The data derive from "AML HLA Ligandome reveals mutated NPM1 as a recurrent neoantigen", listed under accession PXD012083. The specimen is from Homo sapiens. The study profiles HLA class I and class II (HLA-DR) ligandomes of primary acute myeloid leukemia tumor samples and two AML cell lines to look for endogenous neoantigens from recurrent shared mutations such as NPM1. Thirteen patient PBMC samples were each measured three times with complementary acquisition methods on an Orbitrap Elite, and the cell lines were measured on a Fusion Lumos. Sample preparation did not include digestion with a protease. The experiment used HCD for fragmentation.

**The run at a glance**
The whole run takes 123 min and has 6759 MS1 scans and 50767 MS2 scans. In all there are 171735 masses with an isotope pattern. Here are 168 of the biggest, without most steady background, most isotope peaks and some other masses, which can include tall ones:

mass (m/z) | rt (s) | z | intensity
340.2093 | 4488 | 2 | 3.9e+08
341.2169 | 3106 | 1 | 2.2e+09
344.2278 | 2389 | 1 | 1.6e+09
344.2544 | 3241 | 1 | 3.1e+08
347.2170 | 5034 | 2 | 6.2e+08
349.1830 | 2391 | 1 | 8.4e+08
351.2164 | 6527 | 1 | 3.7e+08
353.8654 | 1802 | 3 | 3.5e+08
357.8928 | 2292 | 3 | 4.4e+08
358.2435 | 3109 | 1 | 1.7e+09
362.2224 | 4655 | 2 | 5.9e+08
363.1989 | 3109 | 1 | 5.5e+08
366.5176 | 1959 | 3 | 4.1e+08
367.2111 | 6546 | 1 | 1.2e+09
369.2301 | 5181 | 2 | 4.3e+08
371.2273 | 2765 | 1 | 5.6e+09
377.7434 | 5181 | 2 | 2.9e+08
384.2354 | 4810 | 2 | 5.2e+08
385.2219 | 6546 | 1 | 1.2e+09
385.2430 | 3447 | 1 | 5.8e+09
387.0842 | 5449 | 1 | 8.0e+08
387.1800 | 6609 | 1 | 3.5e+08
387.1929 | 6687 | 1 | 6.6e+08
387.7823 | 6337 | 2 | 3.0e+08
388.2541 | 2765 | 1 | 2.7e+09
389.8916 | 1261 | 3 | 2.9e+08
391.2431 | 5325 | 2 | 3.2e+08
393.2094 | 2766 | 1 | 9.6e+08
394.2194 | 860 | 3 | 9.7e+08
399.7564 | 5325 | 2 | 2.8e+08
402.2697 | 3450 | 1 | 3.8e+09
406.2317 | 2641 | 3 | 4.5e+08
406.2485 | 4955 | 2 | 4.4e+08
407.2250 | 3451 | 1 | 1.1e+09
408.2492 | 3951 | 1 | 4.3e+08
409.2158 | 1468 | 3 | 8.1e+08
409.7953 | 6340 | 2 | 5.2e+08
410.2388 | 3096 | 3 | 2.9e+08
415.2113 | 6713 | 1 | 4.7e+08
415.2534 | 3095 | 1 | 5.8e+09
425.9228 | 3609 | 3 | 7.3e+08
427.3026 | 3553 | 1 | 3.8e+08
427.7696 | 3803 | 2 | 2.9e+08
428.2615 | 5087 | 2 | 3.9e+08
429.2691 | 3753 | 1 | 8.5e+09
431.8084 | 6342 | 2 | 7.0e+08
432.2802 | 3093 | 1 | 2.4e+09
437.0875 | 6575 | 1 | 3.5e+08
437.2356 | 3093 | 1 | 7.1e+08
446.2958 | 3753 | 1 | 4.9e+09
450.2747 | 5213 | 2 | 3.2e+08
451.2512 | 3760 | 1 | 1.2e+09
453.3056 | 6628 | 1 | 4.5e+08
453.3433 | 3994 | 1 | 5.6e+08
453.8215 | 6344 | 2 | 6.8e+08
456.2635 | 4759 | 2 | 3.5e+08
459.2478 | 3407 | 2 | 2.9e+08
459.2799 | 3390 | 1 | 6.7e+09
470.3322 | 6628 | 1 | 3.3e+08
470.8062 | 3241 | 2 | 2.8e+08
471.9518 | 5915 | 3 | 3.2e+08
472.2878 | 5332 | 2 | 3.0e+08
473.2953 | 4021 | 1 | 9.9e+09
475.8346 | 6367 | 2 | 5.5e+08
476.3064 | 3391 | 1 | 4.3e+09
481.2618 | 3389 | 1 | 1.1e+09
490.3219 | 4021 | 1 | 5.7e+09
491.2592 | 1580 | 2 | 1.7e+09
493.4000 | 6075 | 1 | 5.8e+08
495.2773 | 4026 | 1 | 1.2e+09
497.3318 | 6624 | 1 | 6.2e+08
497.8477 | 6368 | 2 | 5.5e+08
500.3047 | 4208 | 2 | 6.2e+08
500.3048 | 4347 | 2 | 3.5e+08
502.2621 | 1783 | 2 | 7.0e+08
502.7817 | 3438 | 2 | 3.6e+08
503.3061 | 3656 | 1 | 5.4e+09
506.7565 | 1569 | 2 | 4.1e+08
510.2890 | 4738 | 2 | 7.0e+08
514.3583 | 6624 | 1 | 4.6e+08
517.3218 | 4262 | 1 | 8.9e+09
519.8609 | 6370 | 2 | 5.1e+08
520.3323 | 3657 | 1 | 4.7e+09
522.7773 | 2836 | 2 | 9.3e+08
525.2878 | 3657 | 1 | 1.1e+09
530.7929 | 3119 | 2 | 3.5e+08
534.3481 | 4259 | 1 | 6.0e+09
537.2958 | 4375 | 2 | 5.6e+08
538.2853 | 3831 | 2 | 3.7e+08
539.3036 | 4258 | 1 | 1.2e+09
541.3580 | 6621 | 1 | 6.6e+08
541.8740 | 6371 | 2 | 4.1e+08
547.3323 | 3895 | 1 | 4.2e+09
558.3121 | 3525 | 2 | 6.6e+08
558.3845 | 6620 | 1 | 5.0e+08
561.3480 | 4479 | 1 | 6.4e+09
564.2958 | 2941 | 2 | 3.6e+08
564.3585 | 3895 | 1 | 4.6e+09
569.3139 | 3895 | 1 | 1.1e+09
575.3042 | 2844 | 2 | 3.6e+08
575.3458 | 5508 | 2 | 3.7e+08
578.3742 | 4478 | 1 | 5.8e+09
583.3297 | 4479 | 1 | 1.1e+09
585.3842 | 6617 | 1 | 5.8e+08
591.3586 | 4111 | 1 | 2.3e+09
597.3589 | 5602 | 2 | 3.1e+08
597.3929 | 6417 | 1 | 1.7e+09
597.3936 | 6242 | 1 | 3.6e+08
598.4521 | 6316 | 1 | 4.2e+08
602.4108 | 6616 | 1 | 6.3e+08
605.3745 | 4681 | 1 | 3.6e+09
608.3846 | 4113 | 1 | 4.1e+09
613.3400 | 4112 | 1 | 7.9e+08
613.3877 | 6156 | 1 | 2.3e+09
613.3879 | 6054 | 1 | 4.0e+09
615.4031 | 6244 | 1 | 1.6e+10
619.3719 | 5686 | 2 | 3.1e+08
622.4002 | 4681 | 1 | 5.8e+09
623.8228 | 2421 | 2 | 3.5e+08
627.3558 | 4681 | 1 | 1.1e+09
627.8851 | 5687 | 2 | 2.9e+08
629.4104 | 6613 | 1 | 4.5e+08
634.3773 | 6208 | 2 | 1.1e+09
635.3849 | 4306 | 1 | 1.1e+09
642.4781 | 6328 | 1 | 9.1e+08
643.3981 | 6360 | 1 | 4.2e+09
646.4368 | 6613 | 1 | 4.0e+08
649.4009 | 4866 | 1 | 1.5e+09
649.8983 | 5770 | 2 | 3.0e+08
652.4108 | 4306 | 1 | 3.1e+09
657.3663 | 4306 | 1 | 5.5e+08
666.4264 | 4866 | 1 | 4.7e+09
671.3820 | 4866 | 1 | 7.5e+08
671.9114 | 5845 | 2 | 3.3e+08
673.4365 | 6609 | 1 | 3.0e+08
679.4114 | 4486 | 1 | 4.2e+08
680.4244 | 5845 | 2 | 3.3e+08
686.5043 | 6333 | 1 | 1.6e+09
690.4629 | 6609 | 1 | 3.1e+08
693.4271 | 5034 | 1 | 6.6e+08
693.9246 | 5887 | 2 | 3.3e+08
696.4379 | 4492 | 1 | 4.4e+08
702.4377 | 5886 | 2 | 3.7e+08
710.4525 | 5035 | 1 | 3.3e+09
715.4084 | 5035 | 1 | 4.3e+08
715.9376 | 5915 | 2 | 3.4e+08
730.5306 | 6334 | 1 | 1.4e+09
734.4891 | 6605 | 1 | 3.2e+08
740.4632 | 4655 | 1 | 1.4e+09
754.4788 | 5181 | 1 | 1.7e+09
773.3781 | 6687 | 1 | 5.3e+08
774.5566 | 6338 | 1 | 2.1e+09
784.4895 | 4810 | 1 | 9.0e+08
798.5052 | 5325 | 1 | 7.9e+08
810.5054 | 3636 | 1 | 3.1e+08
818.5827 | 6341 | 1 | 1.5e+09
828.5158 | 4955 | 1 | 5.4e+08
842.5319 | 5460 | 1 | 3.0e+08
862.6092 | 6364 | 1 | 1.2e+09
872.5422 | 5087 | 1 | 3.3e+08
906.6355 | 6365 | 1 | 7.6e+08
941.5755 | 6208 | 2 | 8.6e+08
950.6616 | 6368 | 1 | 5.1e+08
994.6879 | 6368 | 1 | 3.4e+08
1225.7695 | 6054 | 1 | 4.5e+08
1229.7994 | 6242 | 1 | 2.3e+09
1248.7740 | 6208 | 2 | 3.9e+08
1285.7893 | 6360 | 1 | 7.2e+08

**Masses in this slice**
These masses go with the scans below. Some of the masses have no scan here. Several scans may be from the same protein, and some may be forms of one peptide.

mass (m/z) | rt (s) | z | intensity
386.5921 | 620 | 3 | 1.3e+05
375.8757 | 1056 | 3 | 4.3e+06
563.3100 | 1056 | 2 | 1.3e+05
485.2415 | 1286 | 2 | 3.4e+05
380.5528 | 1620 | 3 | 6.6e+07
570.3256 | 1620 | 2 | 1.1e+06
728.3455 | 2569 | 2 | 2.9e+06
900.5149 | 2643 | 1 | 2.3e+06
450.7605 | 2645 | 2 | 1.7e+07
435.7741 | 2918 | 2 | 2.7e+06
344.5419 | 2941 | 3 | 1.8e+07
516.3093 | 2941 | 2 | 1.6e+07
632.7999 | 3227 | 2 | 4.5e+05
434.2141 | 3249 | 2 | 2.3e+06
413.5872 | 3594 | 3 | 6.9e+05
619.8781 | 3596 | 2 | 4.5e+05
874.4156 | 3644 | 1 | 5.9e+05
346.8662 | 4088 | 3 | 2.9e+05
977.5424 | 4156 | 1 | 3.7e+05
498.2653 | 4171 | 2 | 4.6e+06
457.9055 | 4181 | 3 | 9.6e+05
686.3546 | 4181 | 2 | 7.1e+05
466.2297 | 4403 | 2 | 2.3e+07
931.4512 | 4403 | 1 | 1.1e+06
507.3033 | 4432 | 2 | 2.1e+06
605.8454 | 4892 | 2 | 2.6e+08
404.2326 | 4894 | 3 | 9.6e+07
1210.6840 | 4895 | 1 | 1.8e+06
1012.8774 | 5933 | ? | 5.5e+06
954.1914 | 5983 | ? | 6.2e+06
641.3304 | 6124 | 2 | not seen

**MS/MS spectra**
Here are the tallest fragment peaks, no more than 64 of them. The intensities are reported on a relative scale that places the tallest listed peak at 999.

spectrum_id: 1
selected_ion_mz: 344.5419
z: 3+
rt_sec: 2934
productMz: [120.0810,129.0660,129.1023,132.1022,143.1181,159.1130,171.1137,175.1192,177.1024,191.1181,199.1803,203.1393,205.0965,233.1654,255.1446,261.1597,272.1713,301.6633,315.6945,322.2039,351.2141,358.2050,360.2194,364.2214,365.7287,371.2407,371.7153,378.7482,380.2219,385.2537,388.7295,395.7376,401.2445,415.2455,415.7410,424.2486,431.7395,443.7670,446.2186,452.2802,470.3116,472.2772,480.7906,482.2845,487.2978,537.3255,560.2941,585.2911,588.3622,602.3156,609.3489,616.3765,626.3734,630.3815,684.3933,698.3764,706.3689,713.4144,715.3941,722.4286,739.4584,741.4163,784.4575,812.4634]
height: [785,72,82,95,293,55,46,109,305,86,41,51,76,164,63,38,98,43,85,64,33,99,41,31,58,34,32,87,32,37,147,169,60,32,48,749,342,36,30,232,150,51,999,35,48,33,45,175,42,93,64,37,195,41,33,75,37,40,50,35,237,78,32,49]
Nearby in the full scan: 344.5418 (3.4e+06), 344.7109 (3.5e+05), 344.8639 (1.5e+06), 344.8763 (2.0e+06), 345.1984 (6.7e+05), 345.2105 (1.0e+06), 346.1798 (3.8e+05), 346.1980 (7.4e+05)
Proposed peptide: AGFLRRQAL [almost certain, 99%]
Protein: Neutral amino acid transporter A (SLC1A4, P43007)
Assigned peaks: imm(F) (120.0810); b2 (129.0660); y1 (132.1022); internal GF-CO (177.1024); y2 (203.1393); internal GF (205.0965); internal FL-CO (233.1654); internal FL (261.1597); y5++ (322.2039); b6++ (351.2141); y6++ (378.7482); b7++ (415.2455); y7-NH3++ (443.7670); y7++ (452.2802); y8-NH3++ (472.2772); y8++ (480.7906); y4 (487.2978); y5-NH3 (626.3734); b6-NH3 (684.3933); y6-NH3 (739.4584)

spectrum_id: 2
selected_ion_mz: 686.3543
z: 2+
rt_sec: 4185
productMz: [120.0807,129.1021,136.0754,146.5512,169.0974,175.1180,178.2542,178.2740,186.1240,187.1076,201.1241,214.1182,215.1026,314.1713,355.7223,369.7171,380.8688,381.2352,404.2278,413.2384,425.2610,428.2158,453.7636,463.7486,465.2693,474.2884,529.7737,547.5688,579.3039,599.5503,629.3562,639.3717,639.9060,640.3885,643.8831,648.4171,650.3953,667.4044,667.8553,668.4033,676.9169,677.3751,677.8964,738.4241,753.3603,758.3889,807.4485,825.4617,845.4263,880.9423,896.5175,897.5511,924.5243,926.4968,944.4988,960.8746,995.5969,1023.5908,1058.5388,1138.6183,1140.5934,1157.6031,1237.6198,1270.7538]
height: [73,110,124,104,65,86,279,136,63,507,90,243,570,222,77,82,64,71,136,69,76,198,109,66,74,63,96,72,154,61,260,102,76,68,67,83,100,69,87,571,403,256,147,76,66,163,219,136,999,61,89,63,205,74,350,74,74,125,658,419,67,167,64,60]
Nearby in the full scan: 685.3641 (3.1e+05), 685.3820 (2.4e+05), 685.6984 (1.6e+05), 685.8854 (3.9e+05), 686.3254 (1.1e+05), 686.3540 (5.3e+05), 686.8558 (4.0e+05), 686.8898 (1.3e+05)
Proposed peptide: DVVNVSEGFHLR [almost certain, 99%]
Protein: Nucleosome-remodeling factor subunit BPTF (BPTF, Q12830)
Assigned peaks: imm(F) (120.0807); y1 (175.1180); internal VN-CO (186.1240); a2 (187.1076); internal VN (214.1182); b2 (215.1026); b3 (314.1713); y3 (425.2610); b4 (428.2158); y8-H2O++ (463.7486); y9++ (529.7737); y10++ (579.3039); y5 (629.3562); y6 (758.3889); y7 (845.4263); y8-H2O (926.4968); y8 (944.4988); y9 (1058.5388); y10-NH3 (1140.5934); y10 (1157.6031)

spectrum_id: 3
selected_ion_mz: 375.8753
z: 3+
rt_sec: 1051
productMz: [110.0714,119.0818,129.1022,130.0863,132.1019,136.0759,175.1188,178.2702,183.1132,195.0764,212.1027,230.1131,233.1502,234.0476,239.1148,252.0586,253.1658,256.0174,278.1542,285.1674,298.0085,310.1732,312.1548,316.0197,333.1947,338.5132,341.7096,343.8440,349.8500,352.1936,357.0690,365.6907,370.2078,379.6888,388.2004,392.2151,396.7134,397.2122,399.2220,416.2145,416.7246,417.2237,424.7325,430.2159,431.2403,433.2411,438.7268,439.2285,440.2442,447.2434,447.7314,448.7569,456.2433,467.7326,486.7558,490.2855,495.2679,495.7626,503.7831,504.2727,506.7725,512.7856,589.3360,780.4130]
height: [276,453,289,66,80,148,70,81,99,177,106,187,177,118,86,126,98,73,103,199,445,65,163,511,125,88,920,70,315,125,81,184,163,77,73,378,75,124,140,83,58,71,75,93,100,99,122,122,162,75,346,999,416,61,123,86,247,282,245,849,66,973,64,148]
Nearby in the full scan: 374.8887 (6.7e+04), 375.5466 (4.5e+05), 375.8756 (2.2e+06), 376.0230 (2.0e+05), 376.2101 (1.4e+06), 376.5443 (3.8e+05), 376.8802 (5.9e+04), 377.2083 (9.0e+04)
Proposed peptide: TQVDRRHTL [almost certain, 99%]
Protein: Secernin-2 (SCRN2, Q96FV2)
Assigned peaks: imm(H) (110.0714); y1 (132.1019); b2-H2O (212.1027); b2 (230.1131); y2 (233.1502); internal HT (239.1148); b3-NH3 (312.1548); y5-NH3++ (333.1947); y5++ (341.7096); y3-H2O (352.1936); y3 (370.2078); y6++ (399.2220); b7-NH3++ (438.7268); b7-NH3++ 13C (439.2285); y7-NH3++ (440.2442); b7++ (447.2434); y7++ (448.7569); y8-H2O++ (503.7831); y8-NH3++ (504.2727); y8++ (512.7856); y6-NH3 (780.4130)

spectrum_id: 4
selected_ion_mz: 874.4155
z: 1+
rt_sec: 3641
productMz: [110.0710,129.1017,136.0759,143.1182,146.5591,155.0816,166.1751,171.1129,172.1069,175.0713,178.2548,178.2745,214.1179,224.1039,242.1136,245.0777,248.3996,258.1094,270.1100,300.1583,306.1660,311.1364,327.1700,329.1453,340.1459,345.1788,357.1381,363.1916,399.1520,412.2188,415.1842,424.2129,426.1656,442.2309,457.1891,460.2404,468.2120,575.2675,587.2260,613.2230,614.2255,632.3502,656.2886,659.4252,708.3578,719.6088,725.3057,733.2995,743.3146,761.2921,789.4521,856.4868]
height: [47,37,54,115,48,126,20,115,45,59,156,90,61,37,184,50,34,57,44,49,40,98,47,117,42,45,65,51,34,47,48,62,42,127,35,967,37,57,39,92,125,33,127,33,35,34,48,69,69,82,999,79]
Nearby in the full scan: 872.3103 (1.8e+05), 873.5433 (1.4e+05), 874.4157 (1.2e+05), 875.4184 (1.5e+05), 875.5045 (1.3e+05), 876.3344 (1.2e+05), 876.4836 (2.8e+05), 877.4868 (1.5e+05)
Proposed peptide: GLEDPGSSL [almost certain, 99%]
Protein: Tensin-3 (TNS3, Q68CZ2)
Assigned peaks: a2 (143.1182); b2 (171.1129); internal PGS-H2O (224.1039); internal PGS (242.1136); internal DPG (270.1100); b3 (300.1583); y3 (306.1660); internal PGSS (329.1453); y4-H2O (345.1788); internal DPGS (357.1381); y4 (363.1916); internal EDPG (399.1520); b4 (415.1842); y5-H2O (442.2309); y5 (460.2404); y6 (575.2675); b7 (656.2886); b8-H2O (725.3057); b8 (743.3146)

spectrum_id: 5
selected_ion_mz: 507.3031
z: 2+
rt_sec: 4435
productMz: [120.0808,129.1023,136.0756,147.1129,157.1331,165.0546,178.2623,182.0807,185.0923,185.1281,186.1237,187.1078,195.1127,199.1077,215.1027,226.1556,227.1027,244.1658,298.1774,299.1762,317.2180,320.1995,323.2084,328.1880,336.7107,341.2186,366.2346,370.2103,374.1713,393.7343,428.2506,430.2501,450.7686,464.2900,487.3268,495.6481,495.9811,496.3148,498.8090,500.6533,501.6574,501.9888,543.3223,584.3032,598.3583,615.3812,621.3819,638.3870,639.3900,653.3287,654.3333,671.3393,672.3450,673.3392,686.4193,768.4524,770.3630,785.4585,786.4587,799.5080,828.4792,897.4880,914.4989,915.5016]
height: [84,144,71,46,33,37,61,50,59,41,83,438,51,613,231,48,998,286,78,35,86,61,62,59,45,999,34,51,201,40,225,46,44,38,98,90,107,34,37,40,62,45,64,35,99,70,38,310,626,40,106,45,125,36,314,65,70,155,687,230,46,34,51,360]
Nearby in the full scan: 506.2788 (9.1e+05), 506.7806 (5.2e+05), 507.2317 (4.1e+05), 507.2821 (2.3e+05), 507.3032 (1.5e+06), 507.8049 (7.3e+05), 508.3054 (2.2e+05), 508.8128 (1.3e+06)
Proposed peptide: DVIAQGIGKL [almost certain, 99%]
Protein: Large ribosomal subunit protein P2 (RPLP2, P05387)
Assigned peaks: a2 (187.1078); b2 (215.1027); y5++ (244.1658); y3 (317.2180); b3 (328.1880); internal IAQG (370.2103); y5 (487.3268); b6 (584.3032); y6-NH3 (598.3583); y6 (615.3812); y7 (686.4193); y8 (799.5080)
Probable co-eluting peptide: PEFPLSPPK/2 at m/z 506.28, with y1 (147.1129); b2 (227.1027); y3 (341.2186); b3 (374.1713); y4 (428.2506); y6 (638.3870); b6 (671.3393); y7 (785.4585); y8 (914.4989)

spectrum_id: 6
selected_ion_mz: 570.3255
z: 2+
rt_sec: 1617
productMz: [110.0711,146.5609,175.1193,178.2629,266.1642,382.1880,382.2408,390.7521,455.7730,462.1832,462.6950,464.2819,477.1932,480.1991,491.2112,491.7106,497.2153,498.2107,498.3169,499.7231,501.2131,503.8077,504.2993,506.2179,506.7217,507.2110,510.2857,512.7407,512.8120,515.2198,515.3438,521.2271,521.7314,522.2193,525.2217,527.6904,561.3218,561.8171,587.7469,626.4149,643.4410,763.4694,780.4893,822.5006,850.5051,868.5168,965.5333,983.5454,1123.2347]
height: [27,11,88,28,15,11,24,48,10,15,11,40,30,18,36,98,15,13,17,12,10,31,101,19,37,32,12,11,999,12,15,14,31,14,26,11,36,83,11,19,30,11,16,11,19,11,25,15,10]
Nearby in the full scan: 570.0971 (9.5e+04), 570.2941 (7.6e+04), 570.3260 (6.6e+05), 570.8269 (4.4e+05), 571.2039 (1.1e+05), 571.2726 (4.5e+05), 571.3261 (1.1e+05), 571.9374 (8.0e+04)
Proposed peptide: DPFHKAIRR [almost certain, 99%]
Protein: Large ribosomal subunit protein eL15 (RPL15, P61313)
Assigned peaks: imm(H) (110.0711); y1 (175.1193); internal HK (266.1642); internal PFH (382.1880); y6-NH3++ (382.2408); y6++ (390.7521); y7-NH3++ (455.7730); y7++ (464.2819); b4 (497.2153); y4-NH3 (498.3169); y8-NH3++ (504.2993); internal PFHK (510.2857); y8++ (512.8120); y4 (515.3438); precursor-H2O++ (561.3218); precursor-NH3++ (561.8171); y5-NH3 (626.4149); y5 (643.4410); y6-NH3 (763.4694); y6 (780.4893); b8 (965.5333)

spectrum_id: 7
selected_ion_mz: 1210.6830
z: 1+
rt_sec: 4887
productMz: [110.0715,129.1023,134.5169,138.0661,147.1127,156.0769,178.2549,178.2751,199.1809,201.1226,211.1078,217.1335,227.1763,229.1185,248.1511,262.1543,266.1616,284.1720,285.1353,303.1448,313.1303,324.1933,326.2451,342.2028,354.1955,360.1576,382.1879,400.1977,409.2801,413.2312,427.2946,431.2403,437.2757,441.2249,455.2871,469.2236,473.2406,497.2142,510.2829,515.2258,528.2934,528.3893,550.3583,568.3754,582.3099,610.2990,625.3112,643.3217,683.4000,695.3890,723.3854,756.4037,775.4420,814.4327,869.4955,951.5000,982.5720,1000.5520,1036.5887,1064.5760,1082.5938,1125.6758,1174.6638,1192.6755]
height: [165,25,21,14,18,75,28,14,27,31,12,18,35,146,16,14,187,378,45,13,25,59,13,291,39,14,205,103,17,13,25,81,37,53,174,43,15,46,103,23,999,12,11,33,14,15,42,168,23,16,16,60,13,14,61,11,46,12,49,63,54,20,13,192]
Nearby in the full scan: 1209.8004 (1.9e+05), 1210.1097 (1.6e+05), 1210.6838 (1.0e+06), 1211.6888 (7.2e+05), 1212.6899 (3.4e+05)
Proposed peptide: EVILIDPFHK [almost certain, 99%]
Protein: Large ribosomal subunit protein eL15 (RPL15, P61313)
Assigned peaks: imm(H) (110.0715); y1-H2O (129.1023); y1 (147.1127); internal IL-CO (199.1809); a2 (201.1226); internal IL (227.1763); b2 (229.1185); y2-H2O (266.1616); y2 (284.1720); internal FH (285.1353); internal VIL (326.2451); b3 (342.2028); internal DPF (360.1576); internal PFH (382.1879); y3-H2O (413.2312); a4 (427.2946); y3 (431.2403); b4 (455.2871); internal IDPF (473.2406); internal DPFH (497.2142); y4-H2O (510.2829); y4 (528.2934); b5-H2O (550.3583); b5 (568.3754); y5-H2O (625.3112); y5 (643.3217); b6 (683.4000); y6 (756.4037); y7 (869.4955); y8 (982.5720); a9 (1036.5887); b9 (1064.5760); precursor-H2O (1192.6755)

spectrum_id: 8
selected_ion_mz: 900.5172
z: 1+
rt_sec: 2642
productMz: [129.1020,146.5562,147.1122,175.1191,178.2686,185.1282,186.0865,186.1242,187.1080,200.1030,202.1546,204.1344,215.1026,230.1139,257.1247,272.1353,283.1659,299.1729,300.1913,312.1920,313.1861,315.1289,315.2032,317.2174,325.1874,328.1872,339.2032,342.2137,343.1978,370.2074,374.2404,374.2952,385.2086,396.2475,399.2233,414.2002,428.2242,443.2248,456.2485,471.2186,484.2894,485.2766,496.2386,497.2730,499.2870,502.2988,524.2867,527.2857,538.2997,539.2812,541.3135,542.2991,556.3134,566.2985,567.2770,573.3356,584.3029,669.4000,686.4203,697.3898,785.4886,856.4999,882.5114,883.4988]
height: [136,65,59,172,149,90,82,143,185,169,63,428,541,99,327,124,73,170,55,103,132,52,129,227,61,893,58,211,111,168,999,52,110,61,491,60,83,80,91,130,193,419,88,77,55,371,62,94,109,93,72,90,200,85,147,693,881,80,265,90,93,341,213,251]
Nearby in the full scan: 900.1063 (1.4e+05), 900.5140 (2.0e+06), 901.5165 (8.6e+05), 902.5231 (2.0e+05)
Against scan 5, this peptide measures about 113.08 Da lighter. The peaks in common include that scan's b2, b3 and b6. Moved by the same mass: that scan's y3 to 204.1344 (y2 here), y5 to 374.2404 (y4 here), y6 to 502.2988 (y5 here), y7 to 573.3356 (y6 here), y8 to 686.4203 (y7 here).
Proposed peptide: DVIAQGIGK [almost certain, 99%]
Protein: Large ribosomal subunit protein P2 (RPLP2, P05387)
Assigned peaks: y1-H2O (129.1020); y1 (147.1122); internal IA (185.1282); internal QG (186.0865); y2-H2O (186.1242); a2 (187.1080); internal AQ (200.1030); y2 (204.1344); b2 (215.1026); internal AQG (257.1247); internal QGI (299.1729); a3 (300.1913); internal IAQ (313.1861); y3 (317.2174); b3 (328.1872); internal IAQG (370.2074); y4 (374.2404); b4 (399.2233); y5-NH3 (485.2766); a5 (499.2870); y5 (502.2988); b5 (527.2857); y6-NH3 (556.3134); b6-H2O (566.2985); b6-NH3 (567.2770); y6 (573.3356); b6 (584.3029); y7-NH3 (669.4000); y7 (686.4203); b7 (697.3898); y8 (785.4886); precursor-H2O (882.5114)

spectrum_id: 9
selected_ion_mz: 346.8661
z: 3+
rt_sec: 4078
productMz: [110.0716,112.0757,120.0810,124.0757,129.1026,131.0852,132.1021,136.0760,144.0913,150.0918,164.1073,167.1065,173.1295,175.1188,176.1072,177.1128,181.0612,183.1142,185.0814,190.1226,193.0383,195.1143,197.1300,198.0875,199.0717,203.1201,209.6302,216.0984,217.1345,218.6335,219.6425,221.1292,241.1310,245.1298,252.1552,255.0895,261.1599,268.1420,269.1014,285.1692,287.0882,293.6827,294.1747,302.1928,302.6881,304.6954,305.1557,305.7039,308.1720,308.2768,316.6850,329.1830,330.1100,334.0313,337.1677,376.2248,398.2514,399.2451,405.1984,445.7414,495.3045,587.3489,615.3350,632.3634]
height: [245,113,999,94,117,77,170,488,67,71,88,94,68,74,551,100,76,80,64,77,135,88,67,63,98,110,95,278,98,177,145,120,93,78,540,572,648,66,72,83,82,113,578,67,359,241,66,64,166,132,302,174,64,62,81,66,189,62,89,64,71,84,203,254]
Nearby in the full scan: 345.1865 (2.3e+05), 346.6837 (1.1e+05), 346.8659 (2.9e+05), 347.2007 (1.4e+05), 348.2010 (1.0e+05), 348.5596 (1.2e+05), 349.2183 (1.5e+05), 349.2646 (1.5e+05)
Proposed peptide: QRLPHFQL [almost certain, 98%]
Protein: Transmembrane protein 33 (TMEM33, P57088)
Assigned peaks: imm(H) (110.0716); imm(F) (120.0810); y1 (132.1021); b2-NH3 (268.1420); b2 (285.1692); b5-NH3++ (308.1720); b5++ (316.6850); b3 (398.2514); b4 (495.3045); b5-NH3 (615.3350); b5 (632.3634)

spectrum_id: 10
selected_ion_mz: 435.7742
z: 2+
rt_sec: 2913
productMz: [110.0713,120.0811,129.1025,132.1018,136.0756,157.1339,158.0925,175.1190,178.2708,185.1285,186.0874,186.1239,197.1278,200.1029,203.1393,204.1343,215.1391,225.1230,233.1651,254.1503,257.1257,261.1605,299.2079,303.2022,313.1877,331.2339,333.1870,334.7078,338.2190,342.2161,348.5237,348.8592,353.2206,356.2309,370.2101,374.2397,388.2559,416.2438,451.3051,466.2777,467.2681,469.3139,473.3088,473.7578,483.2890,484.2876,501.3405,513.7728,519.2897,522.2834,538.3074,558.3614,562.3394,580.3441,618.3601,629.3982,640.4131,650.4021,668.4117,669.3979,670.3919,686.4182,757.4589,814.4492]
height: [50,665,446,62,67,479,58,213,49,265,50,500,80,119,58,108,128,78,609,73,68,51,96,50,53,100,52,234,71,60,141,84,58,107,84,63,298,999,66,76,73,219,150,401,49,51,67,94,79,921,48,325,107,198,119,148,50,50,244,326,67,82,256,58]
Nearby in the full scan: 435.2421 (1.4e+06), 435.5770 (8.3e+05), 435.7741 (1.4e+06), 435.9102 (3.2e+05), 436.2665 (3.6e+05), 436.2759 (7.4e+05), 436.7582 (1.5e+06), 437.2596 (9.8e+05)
Proposed peptide: IAQGIGKLA [almost certain, 99%]
Protein: Large ribosomal subunit protein P2 (RPLP2, P05387)
Assigned peaks: a2 (157.1339); b2 (185.1285); y2 (203.1393); internal AQG (257.1257); internal IGK (299.2079); b3 (313.1877); y3 (331.2339); b7++ (334.7078); a4 (342.2161); internal GIGK (356.2309); b4 (370.2101); y4 (388.2559); b5 (483.2890); y5 (501.3405); y6 (558.3614); a7 (640.4131); b7-H2O (650.4021); b7 (668.4117); y7-NH3 (669.3979); y7 (686.4182); y8 (757.4589)

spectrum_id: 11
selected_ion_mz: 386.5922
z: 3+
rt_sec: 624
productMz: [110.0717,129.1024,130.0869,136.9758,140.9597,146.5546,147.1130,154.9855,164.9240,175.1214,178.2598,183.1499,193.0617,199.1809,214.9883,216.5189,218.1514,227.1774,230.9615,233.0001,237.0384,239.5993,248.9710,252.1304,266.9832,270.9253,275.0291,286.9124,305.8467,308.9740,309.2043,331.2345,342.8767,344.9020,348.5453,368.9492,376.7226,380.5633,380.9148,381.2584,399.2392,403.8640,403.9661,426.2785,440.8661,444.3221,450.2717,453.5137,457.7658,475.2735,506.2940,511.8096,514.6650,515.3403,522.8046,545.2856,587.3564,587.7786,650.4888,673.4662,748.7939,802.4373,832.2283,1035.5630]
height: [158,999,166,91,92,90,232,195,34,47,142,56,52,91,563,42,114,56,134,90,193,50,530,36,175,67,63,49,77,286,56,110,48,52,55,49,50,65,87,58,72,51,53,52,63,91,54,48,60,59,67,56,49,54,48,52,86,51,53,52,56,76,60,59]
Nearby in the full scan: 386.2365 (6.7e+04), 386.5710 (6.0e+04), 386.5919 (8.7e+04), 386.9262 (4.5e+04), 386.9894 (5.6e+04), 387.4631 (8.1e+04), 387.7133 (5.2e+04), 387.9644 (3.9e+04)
Proposed peptide: KVKETKILAK [highly likely, 90%]
Protein: Serum response factor-binding protein 1 (SRFBP1, Q8NEF9)
Assigned peaks: y1-H2O (129.1024); y1-NH3 (130.0869); y1 (147.1130); y2 (218.1514); y3 (331.2345); precursor-NH3+++ (380.9148); y4 (444.3221); y9++ (515.3403); y6 (673.4662)

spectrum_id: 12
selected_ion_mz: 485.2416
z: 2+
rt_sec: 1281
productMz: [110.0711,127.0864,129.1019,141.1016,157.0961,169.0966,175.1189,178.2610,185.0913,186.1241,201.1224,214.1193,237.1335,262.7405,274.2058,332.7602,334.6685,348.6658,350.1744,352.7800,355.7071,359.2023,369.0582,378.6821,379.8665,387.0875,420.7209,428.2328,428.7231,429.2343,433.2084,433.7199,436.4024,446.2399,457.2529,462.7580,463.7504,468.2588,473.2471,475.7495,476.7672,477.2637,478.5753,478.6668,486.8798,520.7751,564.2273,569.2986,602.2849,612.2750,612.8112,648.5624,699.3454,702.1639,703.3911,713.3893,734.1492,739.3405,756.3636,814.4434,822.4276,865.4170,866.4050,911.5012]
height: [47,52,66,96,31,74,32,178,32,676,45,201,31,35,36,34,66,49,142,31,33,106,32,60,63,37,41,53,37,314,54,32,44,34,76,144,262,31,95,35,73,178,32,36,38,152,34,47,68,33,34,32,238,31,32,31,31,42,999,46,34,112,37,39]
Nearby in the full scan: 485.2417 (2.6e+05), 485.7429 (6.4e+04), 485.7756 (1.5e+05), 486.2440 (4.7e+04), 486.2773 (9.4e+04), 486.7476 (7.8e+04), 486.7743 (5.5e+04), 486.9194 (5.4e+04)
Proposed peptide: NVGPENPSR [almost certain, 99%]
Protein: Tensin-3 (TNS3, Q68CZ2)
Assigned peaks: internal VG-CO (129.1019); internal VG (157.0961); y1 (175.1189); internal PS (185.0913); a2 (186.1241); b2 (214.1193); y6++ (350.1744); y3 (359.2023); y7++ (378.6821); y4 (473.2471); y5 (602.2849); y6 (699.3454); y7-NH3 (739.3405); y7 (756.3636)

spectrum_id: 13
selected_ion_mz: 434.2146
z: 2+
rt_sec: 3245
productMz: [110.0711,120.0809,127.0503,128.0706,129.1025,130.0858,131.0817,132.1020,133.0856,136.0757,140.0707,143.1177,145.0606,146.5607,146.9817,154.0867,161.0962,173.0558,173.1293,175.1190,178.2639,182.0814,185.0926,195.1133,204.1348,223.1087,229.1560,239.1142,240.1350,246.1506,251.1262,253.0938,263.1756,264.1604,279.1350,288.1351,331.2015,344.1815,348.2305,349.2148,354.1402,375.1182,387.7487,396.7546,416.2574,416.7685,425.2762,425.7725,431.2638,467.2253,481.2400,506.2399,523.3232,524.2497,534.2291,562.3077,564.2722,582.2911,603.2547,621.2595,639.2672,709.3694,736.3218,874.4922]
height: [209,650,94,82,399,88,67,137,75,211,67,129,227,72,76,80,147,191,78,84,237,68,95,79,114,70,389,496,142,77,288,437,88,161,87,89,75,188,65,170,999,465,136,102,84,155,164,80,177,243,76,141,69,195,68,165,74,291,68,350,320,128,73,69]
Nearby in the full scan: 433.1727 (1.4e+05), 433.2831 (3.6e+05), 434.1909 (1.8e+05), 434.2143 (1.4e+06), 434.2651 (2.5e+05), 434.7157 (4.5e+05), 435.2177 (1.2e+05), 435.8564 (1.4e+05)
Proposed peptide: DGLTHDPL [almost certain, 98%]
Protein: Membrane-associated phosphatidylinositol transfer protein 1 (PITPNM1, O00562)
Assigned peaks: imm(H) (110.0711); y1 (132.1020); a2 (145.0606); b2 (173.0558); y2 (229.1560); y3 (344.1815); internal THD (354.1402); internal LTHD (467.2253); y4 (481.2400); b5-H2O (506.2399); b5 (524.2497); y5-H2O (564.2722); y5 (582.2911); b6-H2O (621.2595); b6 (639.2672); b7 (736.3218)

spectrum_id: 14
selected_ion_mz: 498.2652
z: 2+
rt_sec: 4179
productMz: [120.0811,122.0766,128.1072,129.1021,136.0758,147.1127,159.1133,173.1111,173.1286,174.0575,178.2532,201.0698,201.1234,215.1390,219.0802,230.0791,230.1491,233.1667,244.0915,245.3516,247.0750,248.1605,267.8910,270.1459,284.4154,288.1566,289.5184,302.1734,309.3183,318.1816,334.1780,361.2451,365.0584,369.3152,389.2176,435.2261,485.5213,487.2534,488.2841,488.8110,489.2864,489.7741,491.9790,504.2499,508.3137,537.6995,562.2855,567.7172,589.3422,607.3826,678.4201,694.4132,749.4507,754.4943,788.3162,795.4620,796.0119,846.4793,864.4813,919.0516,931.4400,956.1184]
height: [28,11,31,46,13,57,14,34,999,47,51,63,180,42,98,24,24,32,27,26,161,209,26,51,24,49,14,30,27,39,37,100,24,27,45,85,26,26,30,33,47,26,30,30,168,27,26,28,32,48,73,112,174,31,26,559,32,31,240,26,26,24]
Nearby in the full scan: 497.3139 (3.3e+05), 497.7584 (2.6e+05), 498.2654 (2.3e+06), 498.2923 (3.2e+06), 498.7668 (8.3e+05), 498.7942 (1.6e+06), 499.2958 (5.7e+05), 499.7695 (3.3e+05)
Proposed peptide: MDAGIFITK [almost certain, 99%]
Protein: Phosphatidylinositol-3,5-bisphosphate 3-phosphatase MTMR8 (MTMR8, Q96EF0)
Assigned peaks: imm(F) (120.0811); y1-H2O (129.1021); y1 (147.1127); a2 (219.0802); y2-H2O (230.1491); internal DAG (244.0915); b2 (247.0750); y2 (248.1605); internal GIF (318.1816); y3 (361.2451); internal AGIF (389.2176); y4 (508.3137); y6 (678.4201); y7 (749.4507); y8-H2O (846.4793); y8 (864.4813)

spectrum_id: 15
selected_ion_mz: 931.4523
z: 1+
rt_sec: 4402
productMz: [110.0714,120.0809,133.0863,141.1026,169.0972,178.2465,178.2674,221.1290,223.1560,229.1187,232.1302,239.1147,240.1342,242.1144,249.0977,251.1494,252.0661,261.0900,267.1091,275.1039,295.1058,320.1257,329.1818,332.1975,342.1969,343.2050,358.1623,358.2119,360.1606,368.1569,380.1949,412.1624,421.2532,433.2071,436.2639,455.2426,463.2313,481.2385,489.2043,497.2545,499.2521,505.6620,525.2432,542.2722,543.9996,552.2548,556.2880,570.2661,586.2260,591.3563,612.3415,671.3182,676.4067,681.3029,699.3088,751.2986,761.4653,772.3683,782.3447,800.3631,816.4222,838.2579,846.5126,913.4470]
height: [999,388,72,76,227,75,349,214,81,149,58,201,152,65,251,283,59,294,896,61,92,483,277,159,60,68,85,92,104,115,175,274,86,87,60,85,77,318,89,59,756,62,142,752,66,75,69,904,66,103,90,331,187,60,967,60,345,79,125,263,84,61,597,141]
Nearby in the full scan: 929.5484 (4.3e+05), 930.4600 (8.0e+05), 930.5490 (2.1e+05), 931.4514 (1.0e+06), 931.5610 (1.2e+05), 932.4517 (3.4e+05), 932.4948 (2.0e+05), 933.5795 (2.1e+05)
Proposed peptide: DGFLHETL [almost certain, 98%]
Protein: Protein FRG1 (FRG1, Q14331)
Assigned peaks: imm(H) (110.0714); imm(F) (120.0809); internal LH-CO (223.1560); internal HE-CO (239.1147); internal HE-H2O (249.0977); internal LH (251.1494); internal HE (267.1091); b3 (320.1257); internal HET (368.1569); internal LHE (380.1949); b4 (433.2071); internal GFLH (455.2426); y4-H2O (481.2385); y4 (499.2521); a5 (542.2722); b5-H2O (552.2548); b5 (570.2661); y5 (612.3415); a6 (671.3182); b6-H2O (681.3029); b6 (699.3088); a7 (772.3683); b7-H2O (782.3447); b7 (800.3631); y7 (816.4222); precursor-H2O (913.4470)

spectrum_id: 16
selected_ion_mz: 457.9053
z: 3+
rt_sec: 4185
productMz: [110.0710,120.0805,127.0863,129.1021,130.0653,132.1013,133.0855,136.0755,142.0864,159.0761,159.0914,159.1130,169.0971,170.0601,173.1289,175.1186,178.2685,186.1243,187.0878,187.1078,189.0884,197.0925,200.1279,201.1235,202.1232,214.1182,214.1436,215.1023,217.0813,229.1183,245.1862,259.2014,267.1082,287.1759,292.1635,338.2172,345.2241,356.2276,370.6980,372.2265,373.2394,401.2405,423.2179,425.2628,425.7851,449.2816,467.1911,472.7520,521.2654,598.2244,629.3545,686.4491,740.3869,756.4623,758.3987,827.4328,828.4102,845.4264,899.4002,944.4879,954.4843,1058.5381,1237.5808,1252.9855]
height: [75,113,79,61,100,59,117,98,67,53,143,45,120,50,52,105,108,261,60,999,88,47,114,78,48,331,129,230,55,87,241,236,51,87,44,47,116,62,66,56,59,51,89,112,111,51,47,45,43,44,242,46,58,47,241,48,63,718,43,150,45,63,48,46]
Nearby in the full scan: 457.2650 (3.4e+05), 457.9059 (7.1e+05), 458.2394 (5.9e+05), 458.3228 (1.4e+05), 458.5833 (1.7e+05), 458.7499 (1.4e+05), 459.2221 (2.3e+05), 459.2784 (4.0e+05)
Same neutral mass as scan 2, in a different charge state and at about the same time. Recurring here: that scan's b2, y1, y3, y5, y6, y7, y8 and y9.
Proposed peptide: DVVNVSEGFHLR [almost certain, 99%]
Protein: Nucleosome-remodeling factor subunit BPTF (BPTF, Q12830)
Assigned peaks: imm(H) (110.0710); imm(F) (120.0805); y1 (175.1186); internal VN-CO (186.1243); a2 (187.1078); internal SE-CO (189.0884); b2-H2O (197.0925); internal VN (214.1182); b2 (215.1023); internal SE (217.0813); y6-H2O++ (370.6980); y7++ (423.2179); y3 (425.2628); y8++ (472.7520); y9-NH3++ (521.2654); y5 (629.3545); y6-H2O (740.3869); y6 (758.3987); y7-NH3 (828.4102); y7 (845.4264); y8 (944.4879); y9 (1058.5381)

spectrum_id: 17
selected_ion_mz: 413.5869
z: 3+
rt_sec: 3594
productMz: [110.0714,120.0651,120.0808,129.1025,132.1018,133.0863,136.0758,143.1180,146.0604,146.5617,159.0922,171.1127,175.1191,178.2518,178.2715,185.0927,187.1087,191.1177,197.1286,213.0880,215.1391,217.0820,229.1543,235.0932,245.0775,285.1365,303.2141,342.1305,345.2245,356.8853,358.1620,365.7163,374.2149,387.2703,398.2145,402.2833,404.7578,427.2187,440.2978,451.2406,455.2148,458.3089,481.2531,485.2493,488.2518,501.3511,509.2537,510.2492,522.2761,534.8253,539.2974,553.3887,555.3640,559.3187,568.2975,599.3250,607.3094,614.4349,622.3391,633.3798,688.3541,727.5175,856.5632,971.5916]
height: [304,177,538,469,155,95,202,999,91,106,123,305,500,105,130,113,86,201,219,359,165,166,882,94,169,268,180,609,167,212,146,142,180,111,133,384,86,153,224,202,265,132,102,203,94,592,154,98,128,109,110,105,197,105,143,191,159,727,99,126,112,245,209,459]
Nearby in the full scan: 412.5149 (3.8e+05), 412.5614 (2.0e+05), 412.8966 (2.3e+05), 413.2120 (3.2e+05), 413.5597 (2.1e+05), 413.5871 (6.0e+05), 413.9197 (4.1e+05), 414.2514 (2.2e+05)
Proposed peptide: AVPDEILVVKR [almost certain, 99%]
Protein: Acetyl-coenzyme A synthetase 2-like, mitochondrial (ACSS1, Q9NUB1)
Assigned peaks: a2 (143.1180); b2 (171.1127); y1 (175.1191); y2 (303.2141); internal PDE (342.1305); y9+++ (356.8853); internal DEI (358.1620); y3 (402.2833); internal PDEI (455.2148); y4 (501.3511); y9++ (534.8253); internal PDEIL (568.2975); b6-H2O (607.3094); y5 (614.4349); y6 (727.5175); y7 (856.5632); y8 (971.5916)

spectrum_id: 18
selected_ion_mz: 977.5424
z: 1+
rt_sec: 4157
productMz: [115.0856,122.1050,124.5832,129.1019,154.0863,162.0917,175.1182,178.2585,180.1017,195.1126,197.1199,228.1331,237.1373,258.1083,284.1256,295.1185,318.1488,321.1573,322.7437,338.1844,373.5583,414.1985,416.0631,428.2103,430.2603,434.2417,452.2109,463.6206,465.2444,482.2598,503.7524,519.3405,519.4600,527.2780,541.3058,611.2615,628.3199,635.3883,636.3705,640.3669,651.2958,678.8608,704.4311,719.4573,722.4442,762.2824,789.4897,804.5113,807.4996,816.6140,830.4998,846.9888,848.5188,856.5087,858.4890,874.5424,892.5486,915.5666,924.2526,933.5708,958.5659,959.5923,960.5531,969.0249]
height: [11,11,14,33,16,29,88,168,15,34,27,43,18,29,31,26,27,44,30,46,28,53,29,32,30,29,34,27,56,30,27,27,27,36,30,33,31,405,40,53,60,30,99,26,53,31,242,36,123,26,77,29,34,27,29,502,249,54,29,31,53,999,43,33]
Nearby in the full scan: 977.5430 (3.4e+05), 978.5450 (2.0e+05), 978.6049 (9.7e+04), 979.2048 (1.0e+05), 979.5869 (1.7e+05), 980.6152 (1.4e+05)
Proposed peptide: GVADALLYR [almost certain, 99%]
Protein: Cytochrome c oxidase subunit 7A2, mitochondrial (COX7A2, P14406)
Assigned peaks: a2 (129.1019); y1 (175.1182); b3 (228.1331); y2 (338.1844); b5 (414.1985); b6 (527.2780); y5 (635.3883); b7 (640.3669)

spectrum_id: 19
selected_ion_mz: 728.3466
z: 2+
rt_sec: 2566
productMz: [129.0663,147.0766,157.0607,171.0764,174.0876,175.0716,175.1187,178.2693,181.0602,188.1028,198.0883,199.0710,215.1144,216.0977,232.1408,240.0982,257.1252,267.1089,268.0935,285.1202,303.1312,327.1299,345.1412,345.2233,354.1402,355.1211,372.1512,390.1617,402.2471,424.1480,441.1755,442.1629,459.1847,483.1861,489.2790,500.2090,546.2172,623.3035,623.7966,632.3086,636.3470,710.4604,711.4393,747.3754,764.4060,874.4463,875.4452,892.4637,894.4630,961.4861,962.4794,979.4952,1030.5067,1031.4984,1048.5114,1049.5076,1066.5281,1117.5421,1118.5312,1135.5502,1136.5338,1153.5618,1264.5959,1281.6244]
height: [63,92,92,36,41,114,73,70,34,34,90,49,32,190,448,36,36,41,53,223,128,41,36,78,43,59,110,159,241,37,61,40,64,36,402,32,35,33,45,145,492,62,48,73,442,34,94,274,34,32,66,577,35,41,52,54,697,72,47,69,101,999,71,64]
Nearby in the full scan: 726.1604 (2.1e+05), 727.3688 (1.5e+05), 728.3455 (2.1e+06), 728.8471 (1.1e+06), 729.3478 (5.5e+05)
Proposed peptide: SSQSSSQQFSGIGR [almost certain, 99%]
Protein: Probable ATP-dependent RNA helicase DDX17 (DDX17, Q92841)
Assigned peaks: a2 (147.0766); b2-H2O (157.0607); b2 (175.0716); y1 (175.1187); internal SQ-CO (188.1028); internal SQ-H2O (198.0883); y2-NH3 (215.1144); internal SQ (216.0977); y2 (232.1408); internal QQ (257.1252); b3-H2O (285.1202); b3 (303.1312); y3 (345.2233); b4-H2O (372.1512); b4 (390.1617); y4 (402.2471); b5-H2O (459.1847); y5 (489.2790); b6-H2O (546.2172); y12-H2O++ (632.3086); y6 (636.3470); y7-NH3 (747.3754); y7 (764.4060); y8-H2O (874.4463); y8-NH3 (875.4452); y8 (892.4637); y9-H2O (961.4861); y9-NH3 (962.4794); y9 (979.4952); y10-H2O (1048.5114); y10-NH3 (1049.5076); y10 (1066.5281); y11-H2O (1135.5502); y11-NH3 (1136.5338); y11 (1153.5618); y12-NH3 (1264.5959); y12 (1281.6244)

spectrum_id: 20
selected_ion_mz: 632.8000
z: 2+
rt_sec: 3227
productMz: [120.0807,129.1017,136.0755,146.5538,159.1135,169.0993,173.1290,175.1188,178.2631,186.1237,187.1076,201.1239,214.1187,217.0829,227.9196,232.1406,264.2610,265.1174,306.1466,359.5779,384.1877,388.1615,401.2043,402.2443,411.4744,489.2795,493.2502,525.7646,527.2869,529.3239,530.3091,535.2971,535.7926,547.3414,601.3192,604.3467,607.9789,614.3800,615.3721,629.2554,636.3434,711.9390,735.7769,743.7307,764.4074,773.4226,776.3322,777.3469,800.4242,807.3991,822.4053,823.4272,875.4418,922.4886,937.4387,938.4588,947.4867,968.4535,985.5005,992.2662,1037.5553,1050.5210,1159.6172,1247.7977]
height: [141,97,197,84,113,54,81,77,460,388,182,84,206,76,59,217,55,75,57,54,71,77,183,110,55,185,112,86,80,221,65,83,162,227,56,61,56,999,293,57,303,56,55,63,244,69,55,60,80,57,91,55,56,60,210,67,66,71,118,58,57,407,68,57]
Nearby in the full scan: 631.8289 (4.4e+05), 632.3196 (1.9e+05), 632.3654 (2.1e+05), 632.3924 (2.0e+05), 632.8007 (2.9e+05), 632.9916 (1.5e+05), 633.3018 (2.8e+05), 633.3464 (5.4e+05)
Compared with scan 19, this peptide measures about 191.09 Da lighter. The peaks in common include scan 19's y1, y2, y4, y5, y6 and y7.
Proposed peptide: [Gln->pyro-Glu]-QSSSQQFSGIGR [almost certain, 99%]
Protein: Probable ATP-dependent RNA helicase DDX17 (DDX17, Q92841)
Assigned peaks: imm(F) (120.0807); y1 (175.1188); y2 (232.1406); y4 (402.2443); y5 (489.2795); b6 (629.2554); y6 (636.3434); y7 (764.4074); b7 (776.3322); y8-NH3 (875.4418)

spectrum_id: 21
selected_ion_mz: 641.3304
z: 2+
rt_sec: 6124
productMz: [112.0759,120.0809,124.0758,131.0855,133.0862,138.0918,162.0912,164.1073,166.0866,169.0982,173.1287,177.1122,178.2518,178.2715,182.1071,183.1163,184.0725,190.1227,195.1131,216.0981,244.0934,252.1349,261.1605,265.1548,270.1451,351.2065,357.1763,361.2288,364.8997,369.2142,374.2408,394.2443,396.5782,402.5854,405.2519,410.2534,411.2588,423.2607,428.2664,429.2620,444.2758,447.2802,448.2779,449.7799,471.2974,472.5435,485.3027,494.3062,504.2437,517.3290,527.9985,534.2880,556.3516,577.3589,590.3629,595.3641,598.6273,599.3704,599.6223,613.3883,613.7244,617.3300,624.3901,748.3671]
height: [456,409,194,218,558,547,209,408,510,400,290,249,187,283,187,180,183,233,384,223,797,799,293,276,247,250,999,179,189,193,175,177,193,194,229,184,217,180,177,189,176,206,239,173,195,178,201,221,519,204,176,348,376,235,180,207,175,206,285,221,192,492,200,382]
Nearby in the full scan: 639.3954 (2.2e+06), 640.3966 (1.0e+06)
Proposed peptide: NEIFLMPATVF [almost certain, 99%]
Protein: Transmembrane protein 33 (TMEM33, P57088)
Assigned peaks: imm(F) (120.0809); y1 (166.0866); a2 (216.0981); b2 (244.0934); internal PAT-H2O (252.1349); y2 (265.1548); internal PAT (270.1451); b3 (357.1763); internal PATV (369.2142); internal IFL (374.2408); b4 (504.2437); y5 (534.2880); b5 (617.3300); b6 (748.3671)

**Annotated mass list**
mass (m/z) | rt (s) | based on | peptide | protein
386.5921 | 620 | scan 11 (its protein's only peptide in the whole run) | KVKETKILAK | SRFBP1 (rests on one peptide)
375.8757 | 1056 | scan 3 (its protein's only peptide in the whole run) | TQVDRRHTL | SCRN2 (rests on one peptide)
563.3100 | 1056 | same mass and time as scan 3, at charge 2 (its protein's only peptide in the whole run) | TQVDRRHTL | SCRN2 (rests on one peptide)
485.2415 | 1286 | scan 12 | NVGPENPSR | TNS3
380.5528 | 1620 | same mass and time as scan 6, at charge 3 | DPFHKAIRR | RPL15
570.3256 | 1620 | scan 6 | DPFHKAIRR | RPL15
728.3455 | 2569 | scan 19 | SSQSSSQQFSGIGR | DDX17
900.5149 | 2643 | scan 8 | DVIAQGIGK | RPLP2
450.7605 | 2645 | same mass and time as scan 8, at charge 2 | DVIAQGIGK | RPLP2
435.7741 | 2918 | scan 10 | IAQGIGKLA | RPLP2
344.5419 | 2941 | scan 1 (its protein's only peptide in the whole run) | AGFLRRQAL | SLC1A4 (rests on one peptide)
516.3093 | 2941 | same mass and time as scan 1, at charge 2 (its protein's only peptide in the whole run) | AGFLRRQAL | SLC1A4 (rests on one peptide)
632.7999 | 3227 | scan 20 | [Gln->pyro-Glu]-QSSSQQFSGIGR | DDX17
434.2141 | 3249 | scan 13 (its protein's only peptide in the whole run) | DGLTHDPL | PITPNM1 (rests on one peptide)
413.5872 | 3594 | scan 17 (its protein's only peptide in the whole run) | AVPDEILVVKR | ACSS1 (rests on one peptide)
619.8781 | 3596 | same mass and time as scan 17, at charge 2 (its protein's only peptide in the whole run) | AVPDEILVVKR | ACSS1 (rests on one peptide)
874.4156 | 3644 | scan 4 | GLEDPGSSL | TNS3
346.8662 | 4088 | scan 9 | QRLPHFQL | TMEM33
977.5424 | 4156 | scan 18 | GVADALLYR | COX7A2
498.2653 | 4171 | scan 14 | MDAGIFITK | MTMR8
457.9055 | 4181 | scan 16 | DVVNVSEGFHLR | BPTF
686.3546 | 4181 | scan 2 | DVVNVSEGFHLR | BPTF
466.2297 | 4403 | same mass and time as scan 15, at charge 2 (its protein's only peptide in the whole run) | DGFLHETL | FRG1 (rests on one peptide)
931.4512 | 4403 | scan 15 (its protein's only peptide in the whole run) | DGFLHETL | FRG1 (rests on one peptide)
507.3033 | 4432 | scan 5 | DVIAQGIGKL | RPLP2
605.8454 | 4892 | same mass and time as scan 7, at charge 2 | EVILIDPFHK | RPL15
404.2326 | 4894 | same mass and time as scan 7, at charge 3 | EVILIDPFHK | RPL15
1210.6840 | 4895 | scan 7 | EVILIDPFHK | RPL15
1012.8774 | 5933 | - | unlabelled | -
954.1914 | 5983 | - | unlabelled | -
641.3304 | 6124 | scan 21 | NEIFLMPATVF | TMEM33

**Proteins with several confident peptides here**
- Scans 4 and 12: 2 peptides of Tensin-3 (TNS3, Q68CZ2). These scans cover residues 217-225 and 433-441 of its 1445 residues.
- Scans 5, 8 and 10: 3 peptides of Large ribosomal subunit protein P2 (RPLP2, P05387). These scans cover residues 53-63 of its 115 residues.
- Scans 6 and 7: 2 peptides of Large ribosomal subunit protein eL15 (RPL15, P61313). These scans cover residues 131-144 of its 204 residues.
- Scans 9 and 21: 2 peptides of Transmembrane protein 33 (TMEM33, P57088). These scans cover residues 72-79 and 163-173 of its 247 residues.
- Scans 19 and 20: 2 peptides of Probable ATP-dependent RNA helicase DDX17 (DDX17, Q92841). These scans cover residues 671-684 of its 729 residues.